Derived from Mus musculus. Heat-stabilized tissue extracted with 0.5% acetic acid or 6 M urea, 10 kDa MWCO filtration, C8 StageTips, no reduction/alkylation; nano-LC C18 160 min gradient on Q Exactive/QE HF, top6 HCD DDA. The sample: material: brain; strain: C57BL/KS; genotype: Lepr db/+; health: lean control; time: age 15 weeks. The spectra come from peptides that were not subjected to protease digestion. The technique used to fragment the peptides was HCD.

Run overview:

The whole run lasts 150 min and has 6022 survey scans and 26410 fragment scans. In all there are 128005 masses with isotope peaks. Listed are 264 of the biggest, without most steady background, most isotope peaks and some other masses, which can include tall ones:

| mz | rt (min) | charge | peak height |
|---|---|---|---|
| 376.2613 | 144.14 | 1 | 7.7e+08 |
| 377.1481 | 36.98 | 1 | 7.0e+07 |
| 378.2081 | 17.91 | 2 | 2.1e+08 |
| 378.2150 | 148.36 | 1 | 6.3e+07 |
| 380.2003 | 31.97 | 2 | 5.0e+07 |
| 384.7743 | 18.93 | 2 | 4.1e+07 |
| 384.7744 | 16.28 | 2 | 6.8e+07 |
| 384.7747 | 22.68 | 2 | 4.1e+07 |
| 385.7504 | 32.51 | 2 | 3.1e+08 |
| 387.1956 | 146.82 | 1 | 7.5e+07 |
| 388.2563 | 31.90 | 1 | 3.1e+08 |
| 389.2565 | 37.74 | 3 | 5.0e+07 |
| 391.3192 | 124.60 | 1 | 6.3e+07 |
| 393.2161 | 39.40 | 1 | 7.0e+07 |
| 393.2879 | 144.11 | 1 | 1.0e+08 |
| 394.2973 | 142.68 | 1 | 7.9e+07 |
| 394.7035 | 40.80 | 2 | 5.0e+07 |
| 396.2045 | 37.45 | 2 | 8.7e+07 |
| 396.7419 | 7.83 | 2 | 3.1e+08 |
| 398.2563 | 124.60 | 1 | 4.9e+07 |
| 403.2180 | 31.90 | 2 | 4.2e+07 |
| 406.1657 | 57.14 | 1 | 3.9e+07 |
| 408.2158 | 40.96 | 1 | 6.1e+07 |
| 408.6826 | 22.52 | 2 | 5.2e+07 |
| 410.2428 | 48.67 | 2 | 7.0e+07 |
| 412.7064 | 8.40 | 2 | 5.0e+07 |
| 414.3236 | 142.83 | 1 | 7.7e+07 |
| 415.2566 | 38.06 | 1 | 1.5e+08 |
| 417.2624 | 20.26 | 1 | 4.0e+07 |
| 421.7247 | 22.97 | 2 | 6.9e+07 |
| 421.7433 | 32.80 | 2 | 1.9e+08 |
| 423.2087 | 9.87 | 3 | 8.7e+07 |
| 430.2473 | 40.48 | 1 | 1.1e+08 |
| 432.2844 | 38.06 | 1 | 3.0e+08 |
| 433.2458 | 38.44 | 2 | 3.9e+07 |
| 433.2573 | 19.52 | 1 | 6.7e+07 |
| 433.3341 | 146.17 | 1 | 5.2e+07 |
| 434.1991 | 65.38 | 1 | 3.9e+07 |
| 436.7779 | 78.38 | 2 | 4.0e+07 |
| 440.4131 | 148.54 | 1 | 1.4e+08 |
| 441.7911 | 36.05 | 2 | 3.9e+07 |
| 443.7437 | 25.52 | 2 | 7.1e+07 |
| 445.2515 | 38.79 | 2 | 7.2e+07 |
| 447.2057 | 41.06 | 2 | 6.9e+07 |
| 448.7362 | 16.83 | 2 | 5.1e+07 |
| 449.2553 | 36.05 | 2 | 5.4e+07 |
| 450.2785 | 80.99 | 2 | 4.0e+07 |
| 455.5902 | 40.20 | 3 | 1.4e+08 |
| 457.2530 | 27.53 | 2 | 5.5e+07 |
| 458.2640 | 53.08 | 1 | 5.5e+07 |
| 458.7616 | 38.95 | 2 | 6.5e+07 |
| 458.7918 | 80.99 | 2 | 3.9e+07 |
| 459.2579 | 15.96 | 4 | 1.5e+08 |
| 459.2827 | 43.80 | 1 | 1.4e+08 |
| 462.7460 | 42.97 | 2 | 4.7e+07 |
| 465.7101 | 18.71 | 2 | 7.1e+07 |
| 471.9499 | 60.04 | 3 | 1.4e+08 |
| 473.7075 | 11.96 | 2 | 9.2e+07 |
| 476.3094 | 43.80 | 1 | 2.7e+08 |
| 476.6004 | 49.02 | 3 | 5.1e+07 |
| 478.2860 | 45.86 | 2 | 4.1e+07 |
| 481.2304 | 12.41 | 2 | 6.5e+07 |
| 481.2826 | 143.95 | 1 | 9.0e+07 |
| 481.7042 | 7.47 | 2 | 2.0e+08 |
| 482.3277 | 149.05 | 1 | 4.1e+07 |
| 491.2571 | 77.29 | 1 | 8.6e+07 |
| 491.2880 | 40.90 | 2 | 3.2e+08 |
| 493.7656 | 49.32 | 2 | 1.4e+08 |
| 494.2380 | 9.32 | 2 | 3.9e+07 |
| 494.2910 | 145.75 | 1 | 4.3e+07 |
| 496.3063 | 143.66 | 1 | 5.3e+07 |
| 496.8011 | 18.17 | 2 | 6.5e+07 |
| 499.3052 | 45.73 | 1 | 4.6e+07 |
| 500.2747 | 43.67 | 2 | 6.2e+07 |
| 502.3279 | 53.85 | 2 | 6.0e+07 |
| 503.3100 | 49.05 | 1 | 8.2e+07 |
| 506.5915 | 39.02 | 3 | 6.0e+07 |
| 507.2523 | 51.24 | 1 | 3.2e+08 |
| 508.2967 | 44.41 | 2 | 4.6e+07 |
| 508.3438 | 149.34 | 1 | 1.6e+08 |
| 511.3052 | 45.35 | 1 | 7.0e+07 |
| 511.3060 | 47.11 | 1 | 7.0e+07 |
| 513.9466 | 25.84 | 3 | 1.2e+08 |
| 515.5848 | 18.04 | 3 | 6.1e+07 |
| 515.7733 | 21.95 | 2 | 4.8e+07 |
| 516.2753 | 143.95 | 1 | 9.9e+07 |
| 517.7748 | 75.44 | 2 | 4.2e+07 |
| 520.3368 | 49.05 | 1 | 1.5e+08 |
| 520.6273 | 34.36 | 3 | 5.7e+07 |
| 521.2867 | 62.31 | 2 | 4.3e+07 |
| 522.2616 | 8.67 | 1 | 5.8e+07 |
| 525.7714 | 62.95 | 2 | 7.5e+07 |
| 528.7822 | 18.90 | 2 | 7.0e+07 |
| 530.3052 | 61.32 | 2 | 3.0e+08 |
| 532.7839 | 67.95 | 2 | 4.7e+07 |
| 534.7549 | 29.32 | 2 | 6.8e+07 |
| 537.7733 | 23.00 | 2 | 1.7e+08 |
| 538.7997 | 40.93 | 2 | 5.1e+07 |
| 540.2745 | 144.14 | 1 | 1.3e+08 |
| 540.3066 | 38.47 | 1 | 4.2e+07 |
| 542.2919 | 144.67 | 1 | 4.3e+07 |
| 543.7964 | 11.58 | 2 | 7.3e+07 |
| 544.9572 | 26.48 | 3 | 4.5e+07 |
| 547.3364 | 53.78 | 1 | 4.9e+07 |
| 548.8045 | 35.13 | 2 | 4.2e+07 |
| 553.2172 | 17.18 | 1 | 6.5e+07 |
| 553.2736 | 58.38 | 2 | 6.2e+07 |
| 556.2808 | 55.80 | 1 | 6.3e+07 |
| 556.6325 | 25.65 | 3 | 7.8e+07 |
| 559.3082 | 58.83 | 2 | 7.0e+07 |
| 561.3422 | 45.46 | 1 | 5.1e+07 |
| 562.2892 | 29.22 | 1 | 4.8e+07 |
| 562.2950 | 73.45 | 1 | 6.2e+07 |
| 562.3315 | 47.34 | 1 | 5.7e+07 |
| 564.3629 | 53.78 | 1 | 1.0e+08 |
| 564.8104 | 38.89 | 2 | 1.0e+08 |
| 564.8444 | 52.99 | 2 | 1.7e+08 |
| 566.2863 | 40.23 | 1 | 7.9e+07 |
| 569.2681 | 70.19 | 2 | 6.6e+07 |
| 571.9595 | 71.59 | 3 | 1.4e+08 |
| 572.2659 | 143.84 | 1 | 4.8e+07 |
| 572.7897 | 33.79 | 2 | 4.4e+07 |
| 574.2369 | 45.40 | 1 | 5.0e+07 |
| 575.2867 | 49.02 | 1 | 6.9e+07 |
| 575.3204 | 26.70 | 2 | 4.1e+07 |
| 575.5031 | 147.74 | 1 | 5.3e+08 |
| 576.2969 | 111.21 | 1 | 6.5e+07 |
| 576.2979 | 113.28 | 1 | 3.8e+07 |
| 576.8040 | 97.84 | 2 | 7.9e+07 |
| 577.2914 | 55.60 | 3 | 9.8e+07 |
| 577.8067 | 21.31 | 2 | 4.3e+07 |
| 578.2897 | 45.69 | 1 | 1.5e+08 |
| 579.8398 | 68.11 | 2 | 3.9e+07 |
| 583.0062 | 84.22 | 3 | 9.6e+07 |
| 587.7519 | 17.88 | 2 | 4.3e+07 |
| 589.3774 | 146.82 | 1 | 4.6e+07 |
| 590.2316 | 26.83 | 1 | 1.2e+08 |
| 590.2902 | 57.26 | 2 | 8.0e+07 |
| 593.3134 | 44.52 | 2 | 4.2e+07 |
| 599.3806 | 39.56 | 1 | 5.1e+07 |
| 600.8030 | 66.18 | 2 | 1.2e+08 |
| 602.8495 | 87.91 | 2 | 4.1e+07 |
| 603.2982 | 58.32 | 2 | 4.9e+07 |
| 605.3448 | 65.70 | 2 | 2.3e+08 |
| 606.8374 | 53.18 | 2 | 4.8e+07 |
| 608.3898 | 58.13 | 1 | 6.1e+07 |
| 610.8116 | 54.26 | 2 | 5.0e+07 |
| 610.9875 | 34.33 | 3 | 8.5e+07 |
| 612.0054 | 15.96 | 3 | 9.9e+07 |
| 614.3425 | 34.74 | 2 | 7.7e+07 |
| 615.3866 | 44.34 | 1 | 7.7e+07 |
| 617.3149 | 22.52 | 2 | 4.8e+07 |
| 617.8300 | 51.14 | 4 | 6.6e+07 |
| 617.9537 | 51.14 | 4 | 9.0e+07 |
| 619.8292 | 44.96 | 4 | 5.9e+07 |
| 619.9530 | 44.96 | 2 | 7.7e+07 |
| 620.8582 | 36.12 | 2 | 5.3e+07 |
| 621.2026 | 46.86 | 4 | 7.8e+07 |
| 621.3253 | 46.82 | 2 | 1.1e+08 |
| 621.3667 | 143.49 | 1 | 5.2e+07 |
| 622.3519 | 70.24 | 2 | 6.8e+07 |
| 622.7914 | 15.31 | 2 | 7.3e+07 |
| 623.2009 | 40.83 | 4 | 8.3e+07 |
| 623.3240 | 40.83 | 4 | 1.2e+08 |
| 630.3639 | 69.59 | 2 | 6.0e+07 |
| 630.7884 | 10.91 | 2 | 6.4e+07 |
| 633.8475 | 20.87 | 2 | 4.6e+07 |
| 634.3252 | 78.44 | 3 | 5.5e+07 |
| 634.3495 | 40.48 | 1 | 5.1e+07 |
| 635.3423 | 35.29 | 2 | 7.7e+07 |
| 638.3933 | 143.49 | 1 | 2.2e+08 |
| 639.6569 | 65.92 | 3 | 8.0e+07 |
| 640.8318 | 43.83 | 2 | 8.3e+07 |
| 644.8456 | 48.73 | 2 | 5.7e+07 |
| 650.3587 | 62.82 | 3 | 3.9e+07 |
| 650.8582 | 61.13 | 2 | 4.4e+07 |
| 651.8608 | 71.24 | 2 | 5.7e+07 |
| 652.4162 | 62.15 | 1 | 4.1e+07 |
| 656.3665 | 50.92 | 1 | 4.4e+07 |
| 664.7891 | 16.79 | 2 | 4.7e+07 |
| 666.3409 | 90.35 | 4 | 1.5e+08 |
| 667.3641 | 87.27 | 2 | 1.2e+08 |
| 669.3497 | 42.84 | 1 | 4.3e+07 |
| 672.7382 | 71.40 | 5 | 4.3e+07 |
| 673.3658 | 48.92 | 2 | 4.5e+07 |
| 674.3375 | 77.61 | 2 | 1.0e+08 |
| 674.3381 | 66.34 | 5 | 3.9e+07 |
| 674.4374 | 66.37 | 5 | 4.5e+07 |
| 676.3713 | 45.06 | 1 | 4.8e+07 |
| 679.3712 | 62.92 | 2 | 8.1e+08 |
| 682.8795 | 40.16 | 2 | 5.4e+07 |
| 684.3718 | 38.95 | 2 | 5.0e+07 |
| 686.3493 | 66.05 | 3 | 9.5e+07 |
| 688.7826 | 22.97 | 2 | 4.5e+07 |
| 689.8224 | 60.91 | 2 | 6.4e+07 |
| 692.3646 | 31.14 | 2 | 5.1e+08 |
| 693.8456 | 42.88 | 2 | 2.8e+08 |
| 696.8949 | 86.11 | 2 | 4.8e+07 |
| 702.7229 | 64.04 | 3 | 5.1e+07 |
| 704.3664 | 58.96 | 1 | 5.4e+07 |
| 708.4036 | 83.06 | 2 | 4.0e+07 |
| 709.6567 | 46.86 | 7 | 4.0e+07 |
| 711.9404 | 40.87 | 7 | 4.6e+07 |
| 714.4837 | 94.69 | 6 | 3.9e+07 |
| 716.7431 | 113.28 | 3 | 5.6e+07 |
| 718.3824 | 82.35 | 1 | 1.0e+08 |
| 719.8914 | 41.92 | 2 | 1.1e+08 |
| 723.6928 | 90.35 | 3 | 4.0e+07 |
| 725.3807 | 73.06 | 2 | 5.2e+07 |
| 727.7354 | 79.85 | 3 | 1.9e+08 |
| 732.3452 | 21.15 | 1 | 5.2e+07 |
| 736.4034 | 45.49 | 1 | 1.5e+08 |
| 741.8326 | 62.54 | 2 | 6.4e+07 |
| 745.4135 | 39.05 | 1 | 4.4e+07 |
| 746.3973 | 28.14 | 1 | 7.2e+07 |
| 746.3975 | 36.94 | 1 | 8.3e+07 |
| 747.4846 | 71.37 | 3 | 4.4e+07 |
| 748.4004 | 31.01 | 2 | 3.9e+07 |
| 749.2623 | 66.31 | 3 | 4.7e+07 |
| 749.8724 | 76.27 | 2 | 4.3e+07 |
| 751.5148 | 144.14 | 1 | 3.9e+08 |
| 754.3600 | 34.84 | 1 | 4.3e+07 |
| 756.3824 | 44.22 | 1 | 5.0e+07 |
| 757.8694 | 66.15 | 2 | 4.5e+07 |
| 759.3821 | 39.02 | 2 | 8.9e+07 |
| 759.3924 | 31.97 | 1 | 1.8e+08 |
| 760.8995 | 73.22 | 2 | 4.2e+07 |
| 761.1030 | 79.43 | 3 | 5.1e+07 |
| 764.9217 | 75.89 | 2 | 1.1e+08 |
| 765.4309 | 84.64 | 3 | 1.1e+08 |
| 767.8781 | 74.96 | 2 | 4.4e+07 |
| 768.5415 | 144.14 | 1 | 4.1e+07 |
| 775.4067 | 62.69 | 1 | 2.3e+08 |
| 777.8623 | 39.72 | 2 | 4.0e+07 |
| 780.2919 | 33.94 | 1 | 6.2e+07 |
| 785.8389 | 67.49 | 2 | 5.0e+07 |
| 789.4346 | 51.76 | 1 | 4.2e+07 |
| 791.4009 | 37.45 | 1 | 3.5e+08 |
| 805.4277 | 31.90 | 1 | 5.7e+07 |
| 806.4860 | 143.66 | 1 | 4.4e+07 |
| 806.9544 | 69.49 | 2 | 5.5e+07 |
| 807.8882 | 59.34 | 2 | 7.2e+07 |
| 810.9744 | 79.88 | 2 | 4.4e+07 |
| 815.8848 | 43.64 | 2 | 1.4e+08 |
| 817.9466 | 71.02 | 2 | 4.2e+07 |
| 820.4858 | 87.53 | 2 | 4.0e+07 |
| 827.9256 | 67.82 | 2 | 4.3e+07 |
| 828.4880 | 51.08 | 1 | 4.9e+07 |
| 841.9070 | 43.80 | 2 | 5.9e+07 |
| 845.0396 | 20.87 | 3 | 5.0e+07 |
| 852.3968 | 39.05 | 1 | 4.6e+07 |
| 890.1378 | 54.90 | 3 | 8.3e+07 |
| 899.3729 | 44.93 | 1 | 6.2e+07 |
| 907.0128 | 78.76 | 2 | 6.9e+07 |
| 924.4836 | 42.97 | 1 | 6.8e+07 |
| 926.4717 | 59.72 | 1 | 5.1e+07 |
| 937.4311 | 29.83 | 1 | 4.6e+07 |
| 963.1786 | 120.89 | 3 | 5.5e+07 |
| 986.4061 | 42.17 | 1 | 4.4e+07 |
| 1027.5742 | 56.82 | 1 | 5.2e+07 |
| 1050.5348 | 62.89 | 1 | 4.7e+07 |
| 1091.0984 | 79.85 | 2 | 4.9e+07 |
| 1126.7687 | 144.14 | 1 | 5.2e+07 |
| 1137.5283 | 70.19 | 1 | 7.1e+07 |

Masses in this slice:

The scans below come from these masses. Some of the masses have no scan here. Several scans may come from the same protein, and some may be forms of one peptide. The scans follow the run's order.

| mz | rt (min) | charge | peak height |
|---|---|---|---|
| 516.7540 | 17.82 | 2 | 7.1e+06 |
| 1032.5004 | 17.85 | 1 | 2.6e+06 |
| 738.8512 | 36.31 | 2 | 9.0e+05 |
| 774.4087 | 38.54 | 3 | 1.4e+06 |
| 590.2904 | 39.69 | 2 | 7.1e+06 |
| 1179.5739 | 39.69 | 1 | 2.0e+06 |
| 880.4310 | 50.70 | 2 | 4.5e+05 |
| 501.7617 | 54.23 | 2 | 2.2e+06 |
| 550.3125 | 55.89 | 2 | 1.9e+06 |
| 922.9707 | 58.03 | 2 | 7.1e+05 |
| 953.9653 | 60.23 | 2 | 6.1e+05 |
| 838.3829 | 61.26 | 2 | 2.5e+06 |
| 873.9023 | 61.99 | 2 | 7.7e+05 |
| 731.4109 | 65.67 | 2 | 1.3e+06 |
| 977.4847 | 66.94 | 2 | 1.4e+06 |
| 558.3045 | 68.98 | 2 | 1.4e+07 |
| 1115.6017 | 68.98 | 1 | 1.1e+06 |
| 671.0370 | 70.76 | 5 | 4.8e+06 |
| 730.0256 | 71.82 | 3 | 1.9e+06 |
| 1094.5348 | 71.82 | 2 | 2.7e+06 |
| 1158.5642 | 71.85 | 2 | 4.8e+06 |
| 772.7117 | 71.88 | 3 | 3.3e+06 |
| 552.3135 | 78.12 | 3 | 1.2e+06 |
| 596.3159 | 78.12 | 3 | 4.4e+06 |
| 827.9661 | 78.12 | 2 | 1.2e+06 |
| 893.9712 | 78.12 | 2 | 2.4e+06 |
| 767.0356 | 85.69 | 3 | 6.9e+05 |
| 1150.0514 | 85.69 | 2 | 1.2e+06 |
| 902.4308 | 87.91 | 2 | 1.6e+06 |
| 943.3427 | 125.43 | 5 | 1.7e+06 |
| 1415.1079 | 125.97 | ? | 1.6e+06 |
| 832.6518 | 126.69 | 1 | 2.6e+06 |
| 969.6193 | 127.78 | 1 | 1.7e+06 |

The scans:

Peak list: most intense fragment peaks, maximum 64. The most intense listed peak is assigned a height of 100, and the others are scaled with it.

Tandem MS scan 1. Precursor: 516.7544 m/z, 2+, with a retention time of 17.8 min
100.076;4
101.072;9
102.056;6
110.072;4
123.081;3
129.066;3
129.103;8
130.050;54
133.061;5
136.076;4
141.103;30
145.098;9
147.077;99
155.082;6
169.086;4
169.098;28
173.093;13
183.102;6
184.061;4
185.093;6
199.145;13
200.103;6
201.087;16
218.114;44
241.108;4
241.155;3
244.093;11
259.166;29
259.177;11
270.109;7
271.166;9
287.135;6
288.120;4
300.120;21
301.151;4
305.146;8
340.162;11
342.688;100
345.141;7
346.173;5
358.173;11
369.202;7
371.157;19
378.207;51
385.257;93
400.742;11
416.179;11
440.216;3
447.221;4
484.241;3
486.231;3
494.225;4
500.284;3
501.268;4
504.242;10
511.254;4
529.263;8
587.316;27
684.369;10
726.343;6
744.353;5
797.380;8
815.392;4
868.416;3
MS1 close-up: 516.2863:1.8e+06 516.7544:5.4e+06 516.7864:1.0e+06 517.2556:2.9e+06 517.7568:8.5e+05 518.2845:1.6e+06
Peaks accounted for: 147.077 is y1 +Q, 218.114 is y2 +A, 346.173 is y4 +GA, 447.221 is y5 +T, 504.242 is y6 +G, 173.093 is b2 +AT, 288.120 is b3 +D, 416.179 is b4 +Q, 529.263 is b5 +L, 744.353 is b8 +GTG, 815.392 is b9 +A, 129.066 is y1-H2O, 130.050 is y1-NH3, 200.103 is y2-H2O, 201.087 is y2-NH3, 486.231 is y6-H2O, 155.082 is b2-H2O, 270.109 is b3-H2O, 511.254 is b5-H2O, 726.343 is b8-H2O, 797.380 is b9-H2O, 868.416 is b10-H2O, 145.098 is a2, 501.268 is a5, 287.135 is internal GTGA, 301.151 is internal TGAA, 345.141 is internal TDQ, 101.072 is imm(Q)
Best hit: ATDQLGTGAAQ (prob. 99%)
From: Synaptogyrin-3 (Syngr3, Q8R191)

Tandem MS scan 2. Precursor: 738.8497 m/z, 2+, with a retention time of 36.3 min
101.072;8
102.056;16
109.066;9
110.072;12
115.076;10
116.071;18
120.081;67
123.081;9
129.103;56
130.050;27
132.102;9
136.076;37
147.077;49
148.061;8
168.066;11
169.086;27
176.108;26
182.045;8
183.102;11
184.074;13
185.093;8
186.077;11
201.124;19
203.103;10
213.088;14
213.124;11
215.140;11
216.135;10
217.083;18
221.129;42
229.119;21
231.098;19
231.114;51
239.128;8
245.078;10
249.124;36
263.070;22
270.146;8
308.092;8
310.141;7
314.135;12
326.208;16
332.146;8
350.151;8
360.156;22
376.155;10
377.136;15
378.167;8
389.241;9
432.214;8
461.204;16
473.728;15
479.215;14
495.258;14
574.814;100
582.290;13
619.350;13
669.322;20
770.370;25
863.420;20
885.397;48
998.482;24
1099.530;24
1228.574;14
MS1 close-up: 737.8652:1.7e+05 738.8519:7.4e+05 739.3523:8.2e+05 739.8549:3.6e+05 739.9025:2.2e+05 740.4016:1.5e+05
Peaks accounted for: 147.077 is y1 +Q, 310.141 is y2 +Y, 495.258 is y4 +KG, 582.290 is y5 +S, 669.322 is y6 +S, 770.370 is y7 +T, 885.397 is y8 +D, 998.482 is y9 +L, 1099.530 is y10 +T, 1228.574 is y11 +E, 249.124 is b2 +FT, 378.167 is b3 +E, 479.215 is b4 +T, 130.050 is y1-NH3, 231.114 is b2-H2O, 360.156 is b3-H2O, 461.204 is b4-H2O, 221.129 is a2, 201.124 is internal LD-CO, 203.103 is internal TE-CO, 213.088 is internal TE-H2O, 215.140 is internal TL, 216.135 is internal SK, 217.083 is internal DT, 229.119 is internal LD, 231.098 is internal TE, 314.135 is internal TET-H2O, 332.146 is internal TET, 101.072 is imm(Q), 102.056 is imm(E), 120.081 is imm(F), 136.076 is imm(Y)
Best hit: FTETLDTSSKGYQ (prob. 99%)
From: Synaptogyrin-3 (Syngr3, Q8R191)

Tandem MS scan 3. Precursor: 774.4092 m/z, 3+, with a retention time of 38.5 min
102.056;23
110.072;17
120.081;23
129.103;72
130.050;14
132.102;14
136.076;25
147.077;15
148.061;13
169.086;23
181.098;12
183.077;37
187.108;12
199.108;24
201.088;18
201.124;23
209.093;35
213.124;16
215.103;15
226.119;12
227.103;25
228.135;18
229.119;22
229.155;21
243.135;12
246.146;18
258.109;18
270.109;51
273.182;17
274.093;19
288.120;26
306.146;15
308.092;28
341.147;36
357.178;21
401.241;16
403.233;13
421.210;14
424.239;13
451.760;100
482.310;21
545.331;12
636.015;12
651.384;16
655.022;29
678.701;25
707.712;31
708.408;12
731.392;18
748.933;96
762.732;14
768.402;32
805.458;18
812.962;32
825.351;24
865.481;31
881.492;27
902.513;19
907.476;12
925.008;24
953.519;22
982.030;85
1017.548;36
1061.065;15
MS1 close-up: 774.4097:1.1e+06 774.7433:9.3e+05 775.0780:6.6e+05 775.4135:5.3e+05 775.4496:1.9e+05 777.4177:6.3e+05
Peaks accounted for: 132.102 is y1 +I, 748.933 is y14++, 812.962 is y15++ +Q, 881.492 is y16++ +H, 925.008 is y17++ +S, 953.519 is y18++ +G, 982.030 is y19++ +G, 1017.548 is y20++ +A, 678.701 is y20+++, 1061.065 is y21++ +S, 707.712 is y21+++, 731.392 is y22+++ +A, 130.050 is b1 +(ac)-S, 201.088 is b2 +A, 288.120 is b3 +S, 825.351 is b9, 183.077 is b2-H2O, 270.109 is b3-H2O, 341.147 is b4-H2O, 102.056 is a1, 768.402 is parent-H2O+++, 110.072 is imm(H)
Best hit: (ac)-SASAGGSHQPSQSRAIPTRTVAI (prob. 90%)
From: Eukaryotic translation initiation factor 4E-binding protein 2 (Eif4ebp2, P70445)

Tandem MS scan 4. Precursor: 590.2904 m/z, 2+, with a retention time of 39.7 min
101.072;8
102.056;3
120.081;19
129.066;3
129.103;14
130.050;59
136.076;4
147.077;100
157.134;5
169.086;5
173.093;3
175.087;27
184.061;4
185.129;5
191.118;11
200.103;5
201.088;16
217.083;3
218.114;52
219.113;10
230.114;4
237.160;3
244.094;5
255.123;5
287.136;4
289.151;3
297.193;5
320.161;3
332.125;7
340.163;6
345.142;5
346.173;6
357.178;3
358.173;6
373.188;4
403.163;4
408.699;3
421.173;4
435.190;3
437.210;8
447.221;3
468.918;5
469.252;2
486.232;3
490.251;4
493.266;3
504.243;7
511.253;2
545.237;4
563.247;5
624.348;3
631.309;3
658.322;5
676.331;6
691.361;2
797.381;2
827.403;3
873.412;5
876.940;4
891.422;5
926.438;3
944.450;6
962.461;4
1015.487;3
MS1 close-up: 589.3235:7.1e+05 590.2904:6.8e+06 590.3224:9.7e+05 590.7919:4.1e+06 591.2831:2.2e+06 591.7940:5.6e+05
Relative to scan 1, this peptide measures about 147.07 Da heavier. Recurring here: that scan's y1, y2, y4, y5 and y6. Shifted by that mass: that scan's b2 to 320.161 (b3 here), b3 to 435.190 (b4 here), b4 to 563.247 (b5 here), b5 to 676.331 (b6 here), b8 to 891.422 (b9 here).
Peaks accounted for: 147.077 is y1 +Q, 218.114 is y2 +A, 289.151 is y3 +A, 346.173 is y4 +G, 447.221 is y5 +T, 504.243 is y6 +G, 219.113 is b2 +FA, 320.161 is b3 +T, 435.190 is b4 +D, 563.247 is b5 +Q, 676.331 is b6 +L, 891.422 is b9 +GTG, 962.461 is b10 +A, 129.066 is y1-H2O, 130.050 is y1-NH3, 200.103 is y2-H2O, 201.088 is y2-NH3, 486.232 is y6-H2O, 545.237 is b5-H2O, 658.322 is b6-H2O, 873.412 is b9-H2O, 944.450 is b10-H2O, 1015.487 is b11-H2O, 191.118 is a2, 173.093 is internal AT, 217.083 is internal TD, 230.114 is internal TGA, 244.094 is internal DQ, 287.136 is internal GTGA, 345.142 is internal TDQ, 357.178 is internal DQL, 101.072 is imm(Q), 120.081 is imm(F)
Best hit: FATDQLGTGAAQ (prob. 99%)
From: Synaptogyrin-3 (Syngr3, Q8R191)

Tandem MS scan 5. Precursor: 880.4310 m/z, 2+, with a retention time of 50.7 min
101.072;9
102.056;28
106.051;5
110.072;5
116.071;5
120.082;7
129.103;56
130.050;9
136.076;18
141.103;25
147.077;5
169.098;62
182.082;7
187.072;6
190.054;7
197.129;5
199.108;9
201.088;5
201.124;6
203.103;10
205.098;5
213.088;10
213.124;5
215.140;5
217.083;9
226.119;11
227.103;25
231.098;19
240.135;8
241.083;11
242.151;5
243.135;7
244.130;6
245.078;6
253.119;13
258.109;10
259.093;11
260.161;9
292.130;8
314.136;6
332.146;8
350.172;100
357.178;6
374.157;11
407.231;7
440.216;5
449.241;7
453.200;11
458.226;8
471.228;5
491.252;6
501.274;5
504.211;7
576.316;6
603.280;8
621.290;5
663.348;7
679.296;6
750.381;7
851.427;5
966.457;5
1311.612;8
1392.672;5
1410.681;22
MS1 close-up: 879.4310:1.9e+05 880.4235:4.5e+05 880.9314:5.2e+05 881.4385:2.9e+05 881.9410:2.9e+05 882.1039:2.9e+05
Peaks accounted for: 182.082 is y1 +Y, 253.119 is y2 +A, 350.172 is y3 +P, 449.241 is y4 +V, 231.098 is b2 +TE, 332.146 is b3 +T, 1311.612 is b12, 1410.681 is b13 +V, 213.088 is b2-H2O, 314.136 is b3-H2O, 1392.672 is b13-H2O, 203.103 is a2, 101.072 is imm(Q), 102.056 is imm(E), 136.076 is imm(Y)
Best hit: TETLDTSSKGYQVPAY (prob. 90%)
From: Synaptogyrin-3 (Syngr3, Q8R191)

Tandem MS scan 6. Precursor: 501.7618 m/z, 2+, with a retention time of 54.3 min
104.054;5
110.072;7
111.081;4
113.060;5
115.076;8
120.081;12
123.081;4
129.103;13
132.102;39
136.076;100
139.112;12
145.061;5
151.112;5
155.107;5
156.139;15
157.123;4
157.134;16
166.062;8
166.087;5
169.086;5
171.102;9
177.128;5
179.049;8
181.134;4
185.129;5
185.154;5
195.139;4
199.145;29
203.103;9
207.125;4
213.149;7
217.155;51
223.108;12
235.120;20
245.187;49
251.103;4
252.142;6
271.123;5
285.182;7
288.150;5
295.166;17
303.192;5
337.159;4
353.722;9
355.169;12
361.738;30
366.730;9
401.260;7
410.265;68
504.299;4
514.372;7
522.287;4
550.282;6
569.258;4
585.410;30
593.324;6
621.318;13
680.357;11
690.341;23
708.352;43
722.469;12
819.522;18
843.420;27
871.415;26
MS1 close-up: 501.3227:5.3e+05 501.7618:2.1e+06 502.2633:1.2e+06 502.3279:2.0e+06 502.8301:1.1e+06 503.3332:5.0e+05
Peaks accounted for: 132.102 is y1 +L, 295.166 is y2 +Y, 288.150 is b2 +MR, 550.282 is b4 +YV, 621.318 is b5 +A, 708.352 is b6 +S, 871.415 is b7 +Y, 271.123 is b2-NH3, 690.341 is b6-H2O, 522.287 is a4, 593.324 is a5, 680.357 is a6, 843.420 is a7, 104.054 is imm(M), 136.076 is imm(Y)
Best hit: MRYVASYL (prob. 90%)
From: Large ribosomal subunit protein P2 (Rplp2, P99027)

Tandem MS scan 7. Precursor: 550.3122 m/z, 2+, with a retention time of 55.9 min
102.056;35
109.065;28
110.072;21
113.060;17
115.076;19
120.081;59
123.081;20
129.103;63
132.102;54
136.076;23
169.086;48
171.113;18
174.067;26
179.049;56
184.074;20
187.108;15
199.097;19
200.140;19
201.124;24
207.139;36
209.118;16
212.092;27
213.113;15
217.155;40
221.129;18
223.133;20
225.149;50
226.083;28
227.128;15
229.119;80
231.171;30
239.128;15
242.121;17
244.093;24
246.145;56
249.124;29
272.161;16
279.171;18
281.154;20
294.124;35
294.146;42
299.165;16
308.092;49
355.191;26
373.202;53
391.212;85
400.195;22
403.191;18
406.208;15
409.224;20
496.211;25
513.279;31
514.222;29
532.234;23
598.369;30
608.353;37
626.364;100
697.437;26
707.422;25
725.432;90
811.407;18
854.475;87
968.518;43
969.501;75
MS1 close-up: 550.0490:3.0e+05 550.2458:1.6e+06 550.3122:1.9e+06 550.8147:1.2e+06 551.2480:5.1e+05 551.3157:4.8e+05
Peaks accounted for: 132.102 is y1 +L, 246.145 is y2 +N, 244.093 is b2 +EN, 400.195 is b3 +R, 513.279 is b4 +L, 626.364 is b5 +I, 725.432 is b6 +V, 854.475 is b7 +E, 968.518 is b8 +N, 229.119 is y2-NH3, 226.083 is b2-H2O, 608.353 is b5-H2O, 707.422 is b6-H2O, 102.056 is a1, 598.369 is a5, 697.437 is a6
Best hit: ENRLIVENL (prob. 99%)
From: Serine/arginine-rich splicing factor 5 (Srsf5, O35326)

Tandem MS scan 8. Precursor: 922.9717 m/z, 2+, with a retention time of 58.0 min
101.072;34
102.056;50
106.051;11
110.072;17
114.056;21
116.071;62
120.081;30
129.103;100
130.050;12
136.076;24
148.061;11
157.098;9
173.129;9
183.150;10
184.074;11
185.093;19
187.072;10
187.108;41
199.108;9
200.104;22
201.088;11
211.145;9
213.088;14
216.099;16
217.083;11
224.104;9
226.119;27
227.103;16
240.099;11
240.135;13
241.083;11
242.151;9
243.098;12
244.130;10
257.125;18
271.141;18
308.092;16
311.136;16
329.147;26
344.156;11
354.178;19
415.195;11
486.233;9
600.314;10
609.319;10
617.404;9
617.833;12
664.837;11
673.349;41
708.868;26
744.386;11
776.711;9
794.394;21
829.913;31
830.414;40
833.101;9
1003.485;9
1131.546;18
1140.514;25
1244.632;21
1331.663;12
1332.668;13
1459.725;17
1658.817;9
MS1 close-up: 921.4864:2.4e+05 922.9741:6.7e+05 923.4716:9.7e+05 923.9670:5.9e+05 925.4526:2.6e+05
Peaks accounted for: 116.071 is y1 +P, 187.108 is y2 +A, 114.056 is b1 +(ac)-A, 243.098 is b2 +E, 1003.485 is b10, 1131.546 is b11 +Q, 1244.632 is b12 +L, 1331.663 is b13 +S, 1459.725 is b14 +Q, 794.394 is b15++ +Q, 1658.817 is b16 +A, 829.913 is b16++, 240.135 is y3-H2O, 744.386 is y15-H2O++, 271.141 is internal QAA, 329.147 is internal PSGS, 344.156 is internal SQQ, 415.195 is internal SQQA, 101.072 is imm(Q), 102.056 is imm(E), 110.072 is imm(H), 830.414 is b16++ iso1, 1332.668 is b13 iso1
Best hit: (ac)-AEPSGSPVHVQLSQQAAP (prob. 99%)
From: STE20/SPS1-related proline-alanine-rich protein kinase (Stk39, Q9Z1W9)

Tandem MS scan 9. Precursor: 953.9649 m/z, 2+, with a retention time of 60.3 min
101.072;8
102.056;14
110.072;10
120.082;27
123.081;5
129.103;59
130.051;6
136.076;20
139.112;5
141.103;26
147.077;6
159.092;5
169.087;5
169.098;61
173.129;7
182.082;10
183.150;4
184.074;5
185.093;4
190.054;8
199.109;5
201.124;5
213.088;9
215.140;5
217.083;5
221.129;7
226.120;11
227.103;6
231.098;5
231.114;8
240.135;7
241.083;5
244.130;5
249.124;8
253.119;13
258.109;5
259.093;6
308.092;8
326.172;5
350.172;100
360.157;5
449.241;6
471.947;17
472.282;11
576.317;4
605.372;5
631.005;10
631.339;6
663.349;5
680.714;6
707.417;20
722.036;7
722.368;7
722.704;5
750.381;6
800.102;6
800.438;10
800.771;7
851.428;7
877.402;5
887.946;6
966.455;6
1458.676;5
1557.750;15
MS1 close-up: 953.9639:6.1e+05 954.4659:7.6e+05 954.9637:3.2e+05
Compared with scan 5, the neutral mass is about 147.07 Da heavier. Shared peaks include scan 5's y1, y2, y3 and y4. Shifted by that mass: scan 5's b12 to 1458.676 (b13 here), b13 to 1557.750 (b14 here).
Peaks accounted for: 182.082 is y1 +Y, 253.119 is y2 +A, 350.172 is y3 +P, 449.241 is y4 +V, 249.124 is b2 +FT, 1458.676 is b13, 1557.750 is b14 +V, 231.114 is b2-H2O, 360.157 is b3-H2O, 877.402 is b8-H2O, 221.129 is a2, 101.072 is imm(Q), 102.056 is imm(E), 120.082 is imm(F), 136.076 is imm(Y)
Best hit: FTETLDTSSKGYQVPAY (prob. 90%)
From: Synaptogyrin-3 (Syngr3, Q8R191)

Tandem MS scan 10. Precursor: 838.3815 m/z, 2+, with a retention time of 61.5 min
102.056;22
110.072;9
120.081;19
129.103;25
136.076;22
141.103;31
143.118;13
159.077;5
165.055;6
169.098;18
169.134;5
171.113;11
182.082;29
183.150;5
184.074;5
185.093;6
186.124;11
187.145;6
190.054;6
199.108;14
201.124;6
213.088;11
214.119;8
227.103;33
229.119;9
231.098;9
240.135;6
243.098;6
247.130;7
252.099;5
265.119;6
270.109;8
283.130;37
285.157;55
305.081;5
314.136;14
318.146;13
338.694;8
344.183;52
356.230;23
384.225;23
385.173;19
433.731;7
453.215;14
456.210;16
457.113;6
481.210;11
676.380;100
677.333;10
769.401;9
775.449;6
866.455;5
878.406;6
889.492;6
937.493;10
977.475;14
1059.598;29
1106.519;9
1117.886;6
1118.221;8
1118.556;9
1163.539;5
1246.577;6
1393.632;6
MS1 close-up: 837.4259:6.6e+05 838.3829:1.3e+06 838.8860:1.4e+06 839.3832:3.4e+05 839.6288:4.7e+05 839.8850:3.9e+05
Peaks accounted for: 182.082 is y1 +Y, 283.130 is y2 +T, 318.146 is b3 +YPG, 481.210 is b4 +Y, 677.333 is b6 +PV, 878.406 is b9 +GSG, 977.475 is b10 +V, 1106.519 is b11 +E, 1163.539 is b12 +G, 1393.632 is b14 +TE, 265.119 is y2-H2O, 1246.577 is b13-H2O, 453.215 is a4, 102.056 is imm(E), 136.076 is imm(Y)
Best hit: YPGYPVGSGVEGTETY (prob. 99%)
From: Synaptogyrin-3 (Syngr3, Q8R191)

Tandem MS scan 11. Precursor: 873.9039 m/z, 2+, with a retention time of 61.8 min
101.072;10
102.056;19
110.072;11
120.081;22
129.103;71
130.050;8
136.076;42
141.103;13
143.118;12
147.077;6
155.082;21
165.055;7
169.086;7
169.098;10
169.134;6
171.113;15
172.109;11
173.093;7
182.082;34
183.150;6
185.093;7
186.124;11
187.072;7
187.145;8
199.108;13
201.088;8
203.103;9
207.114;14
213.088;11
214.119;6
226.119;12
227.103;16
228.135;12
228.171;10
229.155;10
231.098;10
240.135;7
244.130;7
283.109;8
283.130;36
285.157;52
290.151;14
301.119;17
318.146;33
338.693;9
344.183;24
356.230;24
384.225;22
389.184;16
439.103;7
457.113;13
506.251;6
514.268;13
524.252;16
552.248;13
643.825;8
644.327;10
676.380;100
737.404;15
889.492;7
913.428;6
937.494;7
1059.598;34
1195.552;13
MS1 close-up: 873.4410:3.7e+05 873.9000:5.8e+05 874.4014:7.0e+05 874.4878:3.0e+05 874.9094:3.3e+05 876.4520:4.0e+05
Relative to scan 10, the neutral mass is about 71.04 Da heavier. The peaks in common include scan 10's y1 and y2. Moved by the same mass: scan 10's b3 to 389.184 (b4 here), b4 to 552.248 (b5 here).
Peaks accounted for: 182.082 is y1 +Y, 283.130 is y2 +T, 1195.552 is y12, 389.184 is b4, 552.248 is b5 +Y, 207.114 is a2, 524.252 is a5, 102.056 is imm(E), 136.076 is imm(Y)
Best hit: AYPGYPVGSGVEGTETY (prob. 90%)
From: Synaptogyrin-3 (Syngr3, Q8R191)

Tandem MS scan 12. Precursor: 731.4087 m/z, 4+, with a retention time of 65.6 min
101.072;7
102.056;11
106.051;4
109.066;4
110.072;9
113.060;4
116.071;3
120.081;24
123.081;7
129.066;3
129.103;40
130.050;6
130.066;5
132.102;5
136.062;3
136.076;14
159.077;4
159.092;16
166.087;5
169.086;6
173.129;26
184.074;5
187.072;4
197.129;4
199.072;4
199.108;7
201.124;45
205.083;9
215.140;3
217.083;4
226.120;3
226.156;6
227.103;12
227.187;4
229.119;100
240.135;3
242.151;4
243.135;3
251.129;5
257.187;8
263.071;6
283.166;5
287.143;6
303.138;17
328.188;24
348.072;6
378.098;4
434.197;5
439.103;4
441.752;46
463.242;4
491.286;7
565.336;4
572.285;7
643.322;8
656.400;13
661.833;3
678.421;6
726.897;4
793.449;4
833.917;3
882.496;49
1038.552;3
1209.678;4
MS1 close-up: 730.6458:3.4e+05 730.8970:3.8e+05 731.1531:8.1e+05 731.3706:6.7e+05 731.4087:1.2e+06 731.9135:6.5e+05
Peaks accounted for: none
Best hit: unknown

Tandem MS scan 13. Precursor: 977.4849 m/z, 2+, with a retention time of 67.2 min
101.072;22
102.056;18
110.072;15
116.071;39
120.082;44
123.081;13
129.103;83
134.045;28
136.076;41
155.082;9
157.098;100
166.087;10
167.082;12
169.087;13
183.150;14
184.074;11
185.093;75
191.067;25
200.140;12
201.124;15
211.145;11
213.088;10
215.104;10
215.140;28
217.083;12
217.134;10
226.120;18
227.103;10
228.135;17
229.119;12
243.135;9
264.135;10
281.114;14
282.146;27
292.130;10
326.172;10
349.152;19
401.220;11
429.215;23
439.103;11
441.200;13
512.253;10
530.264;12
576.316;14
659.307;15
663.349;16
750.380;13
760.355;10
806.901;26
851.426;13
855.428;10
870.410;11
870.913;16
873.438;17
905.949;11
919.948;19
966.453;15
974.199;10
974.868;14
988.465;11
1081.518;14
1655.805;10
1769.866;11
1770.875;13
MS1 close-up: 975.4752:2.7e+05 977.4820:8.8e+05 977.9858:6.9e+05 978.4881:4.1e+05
Peaks accounted for: 116.071 is y1 +P, 215.140 is y2 +V, 1081.518 is y10, 1769.866 is y16, 185.093 is b2 +SP, 282.146 is b3 +P, 429.215 is b4 +F, 530.264 is b5 +T, 659.307 is b6 +E, 760.355 is b7 +T, 873.438 is b8 +L, 988.465 is b9 +D, 870.410 is b16++, 919.948 is b17++ +V, 326.172 is y3-NH3, 167.082 is b2-H2O, 264.135 is b3-H2O, 512.253 is b5-H2O, 855.428 is b8-H2O, 157.098 is a2, 401.220 is a4, 200.140 is internal QV-CO, 201.124 is internal LD-CO, 217.083 is internal DT, 228.135 is internal QV, 229.119 is internal LD, 292.130 is internal YQ, 349.152 is internal GYQ, 101.072 is imm(Q), 102.056 is imm(E), 120.082 is imm(F), 136.076 is imm(Y), 870.913 is b16++ iso1, 1770.875 is y16 iso1
Best hit: SPPFTETLDTSSKGYQVP (prob. 99%)
From: Synaptogyrin-3 (Syngr3, Q8R191)

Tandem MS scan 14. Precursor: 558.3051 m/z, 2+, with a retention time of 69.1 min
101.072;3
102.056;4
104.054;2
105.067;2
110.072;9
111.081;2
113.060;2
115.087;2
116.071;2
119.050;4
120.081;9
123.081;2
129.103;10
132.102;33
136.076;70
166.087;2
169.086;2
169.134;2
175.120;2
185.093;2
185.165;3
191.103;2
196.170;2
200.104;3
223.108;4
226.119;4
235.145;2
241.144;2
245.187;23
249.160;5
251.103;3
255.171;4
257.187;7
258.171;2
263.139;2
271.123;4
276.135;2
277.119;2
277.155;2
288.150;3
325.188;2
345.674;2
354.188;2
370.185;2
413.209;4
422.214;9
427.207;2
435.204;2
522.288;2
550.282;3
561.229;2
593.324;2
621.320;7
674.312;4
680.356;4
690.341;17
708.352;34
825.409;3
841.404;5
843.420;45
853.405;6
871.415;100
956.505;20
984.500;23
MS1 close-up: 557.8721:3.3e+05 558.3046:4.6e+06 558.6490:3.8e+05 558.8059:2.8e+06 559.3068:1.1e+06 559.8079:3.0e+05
Compared with scan 6, the neutral mass is about 113.09 Da heavier. Shared peaks include scan 6's b2, b4, b5, b6, b7 and y1.
Peaks accounted for: 132.102 is y1 +L, 245.187 is y2 +L, 288.150 is b2 +MR, 550.282 is b4 +YV, 621.320 is b5 +A, 708.352 is b6 +S, 871.415 is b7 +Y, 984.500 is b8 +L, 271.123 is b2-NH3, 690.341 is b6-H2O, 345.674 is b6-H2O++, 853.405 is b7-H2O, 427.207 is b7-H2O++, 522.288 is a4, 593.324 is a5, 680.356 is a6, 843.420 is a7, 956.505 is a8, 223.108 is internal SY-CO, 235.145 is internal YV-CO, 249.160 is internal YL-CO, 251.103 is internal SY, 263.139 is internal YV, 277.155 is internal YL, 104.054 is imm(M), 136.076 is imm(Y)
Best hit: MRYVASYLL (prob. 99%)
From: Large ribosomal subunit protein P2 (Rplp2, P99027)

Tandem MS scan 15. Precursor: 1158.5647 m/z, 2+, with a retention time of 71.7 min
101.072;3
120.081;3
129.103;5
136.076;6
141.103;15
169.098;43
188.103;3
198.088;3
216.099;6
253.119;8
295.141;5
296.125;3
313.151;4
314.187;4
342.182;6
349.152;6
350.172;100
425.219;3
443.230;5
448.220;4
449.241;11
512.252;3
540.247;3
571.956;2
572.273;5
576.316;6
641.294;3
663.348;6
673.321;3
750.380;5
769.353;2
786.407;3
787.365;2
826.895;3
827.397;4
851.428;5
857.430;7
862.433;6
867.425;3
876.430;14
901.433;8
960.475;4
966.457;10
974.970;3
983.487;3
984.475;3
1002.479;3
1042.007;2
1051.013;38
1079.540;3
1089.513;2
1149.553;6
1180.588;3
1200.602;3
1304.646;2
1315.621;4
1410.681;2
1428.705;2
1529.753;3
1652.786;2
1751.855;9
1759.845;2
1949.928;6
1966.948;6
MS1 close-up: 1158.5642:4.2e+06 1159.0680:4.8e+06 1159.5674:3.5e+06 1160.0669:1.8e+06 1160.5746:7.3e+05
Compared with scan 9, the neutral mass is about 409.20 Da heavier. Recurring here: scan 9's y2, y3 and y4. Shifted by that mass: scan 9's b14 to 1966.948 (b18 here).
Peaks accounted for: 253.119 is y2 +AY, 350.172 is y3 +P, 449.241 is y4 +V, 1200.602 is y11, 1315.621 is y12 +D, 1428.705 is y13 +L, 1529.753 is y14 +T, 1759.845 is y16 +TE, 1002.479 is y18++ +PF, 1051.013 is y19++ +P, 216.099 is b2 +QS, 313.151 is b3 +P, 787.365 is b7, 1966.948 is b18, 1042.007 is y19-H2O++, 198.088 is b2-H2O, 295.141 is b3-H2O, 296.125 is b3-NH3, 540.247 is b5-NH3, 641.294 is b6-NH3, 769.353 is b7-H2O, 983.487 is b9-H2O, 984.475 is b9-NH3, 1949.928 is b18-NH3, 974.970 is b18-H2O++, 101.072 is a1, 188.103 is a2, 1149.553 is parent-H2O++, 141.103 is internal PA-CO, 169.098 is internal PA, 342.182 is internal PPF, 349.152 is internal GYQ, 443.230 is internal PPFT, 448.220 is internal GYQV, 572.273 is internal PPFTE, 673.321 is internal PPFTET, 120.081 is imm(F), 136.076 is imm(Y)
Best hit: QSPPFTETLDTSSKGYQVPAY (prob. 99%)
From: Synaptogyrin-3 (Syngr3, Q8R191)

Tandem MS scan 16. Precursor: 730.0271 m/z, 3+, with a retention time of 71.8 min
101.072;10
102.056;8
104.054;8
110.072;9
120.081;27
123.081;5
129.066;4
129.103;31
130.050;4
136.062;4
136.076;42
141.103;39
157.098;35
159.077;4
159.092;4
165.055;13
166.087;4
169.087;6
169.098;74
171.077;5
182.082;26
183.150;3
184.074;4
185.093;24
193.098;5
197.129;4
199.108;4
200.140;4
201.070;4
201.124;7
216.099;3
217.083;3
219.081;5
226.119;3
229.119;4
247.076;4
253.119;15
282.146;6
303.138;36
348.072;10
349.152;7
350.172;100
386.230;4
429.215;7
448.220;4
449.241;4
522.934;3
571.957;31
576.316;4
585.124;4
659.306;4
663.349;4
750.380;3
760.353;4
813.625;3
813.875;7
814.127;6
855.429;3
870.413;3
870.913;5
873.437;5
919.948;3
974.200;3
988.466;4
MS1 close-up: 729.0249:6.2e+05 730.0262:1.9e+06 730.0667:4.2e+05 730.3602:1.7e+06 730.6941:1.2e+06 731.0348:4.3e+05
Against scan 15, the neutral mass is about 128.06 Da lighter. Shared peaks include that scan's y2, y3 and y4. Moved by the same mass: scan 15's b3 to 185.093 (b2 here), b7 to 659.306 (b6 here).
Peaks accounted for: 182.082 is y1 +Y, 253.119 is y2 +A, 350.172 is y3 +P, 449.241 is y4 +V, 185.093 is b2 +SP, 282.146 is b3 +P, 429.215 is b4 +F, 659.306 is b6 +TE, 760.353 is b7 +T, 873.437 is b8 +L, 988.466 is b9 +D, 870.413 is b16++, 919.948 is b17++ +V, 855.429 is b8-H2O, 157.098 is a2, 141.103 is internal PA-CO, 169.098 is internal PA, 197.129 is internal VP, 201.124 is internal LD-CO, 217.083 is internal DT, 229.119 is internal LD, 349.152 is internal GYQ, 448.220 is internal GYQV, 101.072 is imm(Q), 102.056 is imm(E), 120.081 is imm(F), 136.076 is imm(Y), 870.913 is b16++ iso1
Best hit: SPPFTETLDTSSKGYQVPAY (prob. 99%)
From: Synaptogyrin-3 (Syngr3, Q8R191)

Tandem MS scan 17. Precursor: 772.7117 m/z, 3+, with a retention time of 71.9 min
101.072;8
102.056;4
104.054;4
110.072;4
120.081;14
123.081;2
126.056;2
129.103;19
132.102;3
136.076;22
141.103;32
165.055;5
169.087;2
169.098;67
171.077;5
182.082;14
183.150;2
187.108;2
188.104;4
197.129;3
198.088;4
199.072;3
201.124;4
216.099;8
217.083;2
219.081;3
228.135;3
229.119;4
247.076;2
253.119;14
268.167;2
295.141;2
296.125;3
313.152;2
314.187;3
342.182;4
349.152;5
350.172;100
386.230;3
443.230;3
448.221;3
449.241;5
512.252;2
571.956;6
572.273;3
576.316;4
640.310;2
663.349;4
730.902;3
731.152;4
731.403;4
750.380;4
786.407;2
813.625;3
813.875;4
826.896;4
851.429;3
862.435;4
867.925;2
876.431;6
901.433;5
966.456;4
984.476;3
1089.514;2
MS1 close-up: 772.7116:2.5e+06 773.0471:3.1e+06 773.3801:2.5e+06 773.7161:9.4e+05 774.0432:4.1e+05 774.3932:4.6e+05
Same neutral mass as scan 15, at another charge and at about the same time. The peaks in common include scan 15's b2, b3, y2, y3 and y4.
Peaks accounted for: 182.082 is y1 +Y, 253.119 is y2 +A, 350.172 is y3 +P, 449.241 is y4 +V, 216.099 is b2 +QS, 313.152 is b3 +P, 198.088 is b2-H2O, 199.072 is b2-NH3, 295.141 is b3-H2O, 296.125 is b3-NH3, 640.310 is b6-H2O, 984.476 is b9-NH3, 101.072 is a1, 188.104 is a2, 141.103 is internal PA-CO, 169.098 is internal PA, 197.129 is internal VP, 201.124 is internal LD-CO, 217.083 is internal DT, 228.135 is internal QV, 229.119 is internal LD, 268.167 is internal VPA, 342.182 is internal PPF, 349.152 is internal GYQ, 443.230 is internal PPFT, 448.221 is internal GYQV, 572.273 is internal PPFTE, 102.056 is imm(E), 120.081 is imm(F), 136.076 is imm(Y)
Best hit: QSPPFTETLDTSSKGYQVPAY (prob. 90%)
From: Synaptogyrin-3 (Syngr3, Q8R191)

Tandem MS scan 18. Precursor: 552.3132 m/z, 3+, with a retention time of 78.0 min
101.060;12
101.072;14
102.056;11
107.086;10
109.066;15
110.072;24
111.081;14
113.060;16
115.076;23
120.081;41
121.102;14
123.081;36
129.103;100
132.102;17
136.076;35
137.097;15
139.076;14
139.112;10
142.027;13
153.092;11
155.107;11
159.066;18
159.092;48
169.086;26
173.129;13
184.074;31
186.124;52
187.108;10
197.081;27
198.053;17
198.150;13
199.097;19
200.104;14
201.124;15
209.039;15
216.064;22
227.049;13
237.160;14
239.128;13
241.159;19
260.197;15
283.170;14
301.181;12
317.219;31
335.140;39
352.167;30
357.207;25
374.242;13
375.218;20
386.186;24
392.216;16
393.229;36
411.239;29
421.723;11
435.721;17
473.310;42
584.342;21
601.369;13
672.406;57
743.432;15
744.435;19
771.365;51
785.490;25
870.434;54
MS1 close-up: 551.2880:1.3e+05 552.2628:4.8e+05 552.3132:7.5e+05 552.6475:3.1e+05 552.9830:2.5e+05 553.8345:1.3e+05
Peaks accounted for: 132.102 is y1 +L, 260.197 is y2 +K, 317.219 is y3 +G, 473.310 is y5 +GV, 237.160 is y5++, 601.369 is y6 +Q, 672.406 is y7 +A, 785.490 is y8 +I, 771.365 is b7, 386.186 is b7++, 870.434 is b8 +V, 435.721 is b8++, 584.342 is y6-NH3, 199.097 is b4-NH3++, 101.072 is imm(Q), 102.056 is imm(E)
Best hit: NGKNIEDVIAQGVGKL (prob. 99%)
From: Large ribosomal subunit protein P2 (Rplp2, P99027)

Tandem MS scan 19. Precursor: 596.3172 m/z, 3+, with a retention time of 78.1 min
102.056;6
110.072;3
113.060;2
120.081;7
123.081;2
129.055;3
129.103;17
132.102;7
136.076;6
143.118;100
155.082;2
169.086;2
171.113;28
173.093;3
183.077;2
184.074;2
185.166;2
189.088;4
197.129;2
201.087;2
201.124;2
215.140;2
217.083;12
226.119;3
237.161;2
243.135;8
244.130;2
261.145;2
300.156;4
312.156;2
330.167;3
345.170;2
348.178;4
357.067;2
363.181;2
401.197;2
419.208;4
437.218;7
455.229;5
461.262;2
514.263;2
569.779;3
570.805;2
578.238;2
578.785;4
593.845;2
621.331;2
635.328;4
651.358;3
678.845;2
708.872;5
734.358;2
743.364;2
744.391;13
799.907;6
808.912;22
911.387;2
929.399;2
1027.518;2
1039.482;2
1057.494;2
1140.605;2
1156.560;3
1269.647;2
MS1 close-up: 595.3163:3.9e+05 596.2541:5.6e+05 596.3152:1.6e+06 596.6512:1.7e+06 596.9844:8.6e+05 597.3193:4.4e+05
Peaks accounted for: 132.102 is y1 +L, 261.145 is y2 +E, 348.178 is y3 +S, 461.262 is y4 +I, 593.845 is y10++, 651.358 is y11++ +D, 708.872 is y12++ +D, 744.391 is y13++ +A, 808.912 is y14++ +E, 171.113 is b2 +GI, 300.156 is b3 +E, 243.135 is y2-H2O, 330.167 is y3-H2O, 799.907 is y14-H2O++, 143.118 is a2, 173.093 is internal EA-CO, 183.077 is internal EA-H2O, 189.088 is internal SE-CO, 201.087 is internal EA, 201.124 is internal IS, 217.083 is internal SE, 102.056 is imm(E)
Best hit: GIEADDDRLNKVISEL (prob. 99%)
From: Large ribosomal subunit protein P2 (Rplp2, P99027)

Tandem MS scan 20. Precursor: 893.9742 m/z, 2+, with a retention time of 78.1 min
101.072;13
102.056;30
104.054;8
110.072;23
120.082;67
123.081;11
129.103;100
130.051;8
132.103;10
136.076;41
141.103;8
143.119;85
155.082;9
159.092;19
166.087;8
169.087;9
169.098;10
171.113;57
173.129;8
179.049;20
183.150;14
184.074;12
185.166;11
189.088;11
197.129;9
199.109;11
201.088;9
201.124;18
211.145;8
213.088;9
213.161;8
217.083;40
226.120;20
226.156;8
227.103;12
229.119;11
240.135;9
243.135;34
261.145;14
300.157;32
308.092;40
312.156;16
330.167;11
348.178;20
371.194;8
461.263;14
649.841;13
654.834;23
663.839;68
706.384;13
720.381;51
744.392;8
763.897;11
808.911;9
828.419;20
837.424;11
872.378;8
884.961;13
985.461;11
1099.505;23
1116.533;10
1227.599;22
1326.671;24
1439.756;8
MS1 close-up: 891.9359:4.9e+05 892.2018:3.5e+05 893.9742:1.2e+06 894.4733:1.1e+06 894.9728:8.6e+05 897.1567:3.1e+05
Same neutral mass as scan 19, in a different charge state and at about the same time. Recurring here: scan 19's b2, b3, y1, y2, y3, y4, y13++ and y14++.
Peaks accounted for: 132.103 is y1 +L, 261.145 is y2 +E, 348.178 is y3 +S, 461.263 is y4 +I, 744.392 is y13++, 808.911 is y14++ +E, 171.113 is b2 +GI, 300.157 is b3 +E, 371.194 is b4 +A, 872.378 is b8, 985.461 is b9 +L, 1099.505 is b10 +N, 1227.599 is b11 +K, 1326.671 is b12 +V, 663.839 is b12++, 1439.756 is b13 +I, 720.381 is b13++, 763.897 is b14++ +S, 828.419 is b15++ +E, 243.135 is y2-H2O, 330.167 is y3-H2O, 654.834 is b12-H2O++, 143.119 is a2, 884.961 is parent-H2O++, 173.129 is internal IS-CO, 185.166 is internal VI-CO, 189.088 is internal SE-CO, 201.088 is internal EA, 201.124 is internal IS, 213.161 is internal VI, 217.083 is internal SE, 102.056 is imm(E)
Best hit: GIEADDDRLNKVISEL (prob. 90%)
From: Large ribosomal subunit protein P2 (Rplp2, P99027)

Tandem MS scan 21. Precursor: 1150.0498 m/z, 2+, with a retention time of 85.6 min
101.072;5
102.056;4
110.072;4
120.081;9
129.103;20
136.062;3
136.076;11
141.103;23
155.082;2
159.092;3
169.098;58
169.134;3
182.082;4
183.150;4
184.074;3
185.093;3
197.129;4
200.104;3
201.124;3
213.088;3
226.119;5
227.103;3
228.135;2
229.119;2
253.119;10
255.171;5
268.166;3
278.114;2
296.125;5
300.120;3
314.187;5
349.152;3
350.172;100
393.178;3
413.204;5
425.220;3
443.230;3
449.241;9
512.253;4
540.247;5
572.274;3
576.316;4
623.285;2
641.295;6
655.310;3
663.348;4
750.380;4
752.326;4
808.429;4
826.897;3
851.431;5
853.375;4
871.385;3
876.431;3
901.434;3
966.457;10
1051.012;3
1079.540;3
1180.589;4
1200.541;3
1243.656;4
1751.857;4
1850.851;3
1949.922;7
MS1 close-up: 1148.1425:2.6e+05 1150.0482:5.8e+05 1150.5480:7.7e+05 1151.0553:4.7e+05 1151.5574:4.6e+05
Relative to scan 17, this peptide measures about 17.03 Da lighter. Shared peaks include that scan's y1, y2, y3 and y4. Moved by the same mass: that scan's b3 to 296.125.
Peaks accounted for: 182.082 is y1 +Y, 253.119 is y2 +A, 350.172 is y3 +P, 449.241 is y4 +V, 1051.012 is y19++, 296.125 is b3 +(pyro)-QSP, 393.178 is b4 +P, 540.247 is b5 +F, 641.295 is b6 +T, 871.385 is b8 +ET, 1200.541 is b11 +LDT, 1850.851 is b17, 1949.922 is b18 +V, 278.114 is b3-H2O, 623.285 is b6-H2O, 752.326 is b7-H2O, 853.375 is b8-H2O, 966.457 is b9-H2O, 512.253 is a5, 141.103 is internal PA-CO, 169.098 is internal PA, 169.134 is internal VP-CO, 185.093 is internal SP, 197.129 is internal VP, 201.124 is internal LD-CO, 228.135 is internal QV, 229.119 is internal LD, 268.166 is internal VPA, 349.152 is internal GYQ, 443.230 is internal PPFT, 572.274 is internal PPFTE, 101.072 is imm(Q), 102.056 is imm(E), 120.081 is imm(F), 136.076 is imm(Y)
Best hit: (pyro)-QSPPFTETLDTSSKGYQVPAY (prob. 99%)
From: Synaptogyrin-3 (Syngr3, Q8R191)

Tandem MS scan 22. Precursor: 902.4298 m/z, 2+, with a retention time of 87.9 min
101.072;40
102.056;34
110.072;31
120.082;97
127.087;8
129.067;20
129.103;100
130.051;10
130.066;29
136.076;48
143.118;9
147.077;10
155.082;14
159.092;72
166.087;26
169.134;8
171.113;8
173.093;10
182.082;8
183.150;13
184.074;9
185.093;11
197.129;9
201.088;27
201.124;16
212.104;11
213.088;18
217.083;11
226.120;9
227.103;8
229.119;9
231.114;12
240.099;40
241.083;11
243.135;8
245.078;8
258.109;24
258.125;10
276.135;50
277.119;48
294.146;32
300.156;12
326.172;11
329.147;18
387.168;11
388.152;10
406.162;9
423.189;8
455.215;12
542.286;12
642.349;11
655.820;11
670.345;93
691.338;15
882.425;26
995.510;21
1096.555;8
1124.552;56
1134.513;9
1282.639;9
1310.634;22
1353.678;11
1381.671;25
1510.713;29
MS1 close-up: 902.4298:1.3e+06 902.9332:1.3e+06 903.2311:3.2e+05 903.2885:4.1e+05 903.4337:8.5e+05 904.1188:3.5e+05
Peaks accounted for: 166.087 is y1 +F, 294.146 is y2 +Q, 423.189 is y3 +E, 1134.513 is y9, 542.286 is b4, 670.345 is b5 +Q, 882.425 is b7 +PD, 995.510 is b8 +I, 1124.552 is b9 +E, 1310.634 is b10 +W, 655.820 is b10++, 1381.671 is b11 +A, 691.338 is b11++, 1510.713 is b12 +E, 276.135 is y2-H2O, 277.119 is y2-NH3, 406.162 is y3-NH3, 642.349 is a5, 1096.555 is a9, 1282.639 is a10, 1353.678 is a11, 173.093 is internal AE-CO, 185.093 is internal PD-CO, 201.088 is internal AE, 201.124 is internal DI-CO, 213.088 is internal PD, 226.120 is internal QP, 229.119 is internal DI, 240.099 is internal EQ-H2O, 243.135 is internal IE, 258.109 is internal EQ, 258.125 is internal WA, 326.172 is internal PDI, 329.147 is internal AEQ, 387.168 is internal EWA, 455.215 is internal PDIE, 101.072 is imm(Q), 102.056 is imm(E), 120.082 is imm(F), 159.092 is imm(W)
Best hit: ARQWQPDIEWAEQF (prob. 99%)
From: NADH dehydrogenase [ubiquinone] iron-sulfur protein 2, mitochondrial (Ndufs2, Q91WD5)

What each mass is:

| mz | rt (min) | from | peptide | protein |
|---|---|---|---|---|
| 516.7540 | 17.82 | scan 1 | ATDQLGTGAAQ | Syngr3 |
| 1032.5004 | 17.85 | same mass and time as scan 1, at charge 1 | ATDQLGTGAAQ | Syngr3 |
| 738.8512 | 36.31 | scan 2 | FTETLDTSSKGYQ | Syngr3 |
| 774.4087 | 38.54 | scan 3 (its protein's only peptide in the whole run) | (ac)-SASAGGSHQPSQSRAIPTRTVAI | Eif4ebp2 (rests on one peptide) |
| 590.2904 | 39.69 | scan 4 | FATDQLGTGAAQ | Syngr3 |
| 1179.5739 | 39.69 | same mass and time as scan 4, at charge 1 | FATDQLGTGAAQ | Syngr3 |
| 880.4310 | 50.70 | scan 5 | TETLDTSSKGYQVPAY | Syngr3 |
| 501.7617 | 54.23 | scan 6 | MRYVASYL | Rplp2 |
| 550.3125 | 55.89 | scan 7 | ENRLIVENL | Srsf5 |
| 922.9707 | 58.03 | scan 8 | (ac)-AEPSGSPVHVQLSQQAAP | Stk39 |
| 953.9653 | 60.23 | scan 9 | FTETLDTSSKGYQVPAY | Syngr3 |
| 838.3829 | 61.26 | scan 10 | YPGYPVGSGVEGTETY | Syngr3 |
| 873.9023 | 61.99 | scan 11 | AYPGYPVGSGVEGTETY | Syngr3 |
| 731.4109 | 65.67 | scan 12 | not assigned | - |
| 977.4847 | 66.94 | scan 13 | SPPFTETLDTSSKGYQVP | Syngr3 |
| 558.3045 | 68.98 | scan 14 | MRYVASYLL | Rplp2 |
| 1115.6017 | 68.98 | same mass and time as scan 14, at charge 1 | MRYVASYLL | Rplp2 |
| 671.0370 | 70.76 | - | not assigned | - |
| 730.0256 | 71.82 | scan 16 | SPPFTETLDTSSKGYQVPAY | Syngr3 |
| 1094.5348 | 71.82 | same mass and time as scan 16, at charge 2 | SPPFTETLDTSSKGYQVPAY | Syngr3 |
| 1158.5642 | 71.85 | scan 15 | QSPPFTETLDTSSKGYQVPAY | Syngr3 |
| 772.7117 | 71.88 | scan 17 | QSPPFTETLDTSSKGYQVPAY | Syngr3 |
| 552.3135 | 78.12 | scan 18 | NGKNIEDVIAQGVGKL | Rplp2 |
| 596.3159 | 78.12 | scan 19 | GIEADDDRLNKVISEL | Rplp2 |
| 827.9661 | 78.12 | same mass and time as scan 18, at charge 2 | NGKNIEDVIAQGVGKL | Rplp2 |
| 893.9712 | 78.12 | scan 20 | GIEADDDRLNKVISEL | Rplp2 |
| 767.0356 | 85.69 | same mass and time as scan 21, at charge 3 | (pyro)-QSPPFTETLDTSSKGYQVPAY | Syngr3 |
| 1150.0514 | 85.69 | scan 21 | (pyro)-QSPPFTETLDTSSKGYQVPAY | Syngr3 |
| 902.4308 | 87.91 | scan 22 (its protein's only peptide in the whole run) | ARQWQPDIEWAEQF | Ndufs2 (rests on one peptide) |
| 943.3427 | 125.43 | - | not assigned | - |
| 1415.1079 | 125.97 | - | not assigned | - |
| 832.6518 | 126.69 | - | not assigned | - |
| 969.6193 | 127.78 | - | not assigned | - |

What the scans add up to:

- Scans 1, 2, 4, 5, 9, 10, 11, 13, 15, 16, 17 and 21: 10 peptides of Synaptogyrin-3 (Syngr3, Q8R191). These scans cover residues 180-229 of its 229 residues.
- Scans 6, 14, 18, 19 and 20: 4 peptides of Large ribosomal subunit protein P2 (Rplp2, P99027). These scans cover residues 1-9 and 31-62 of its 115 residues.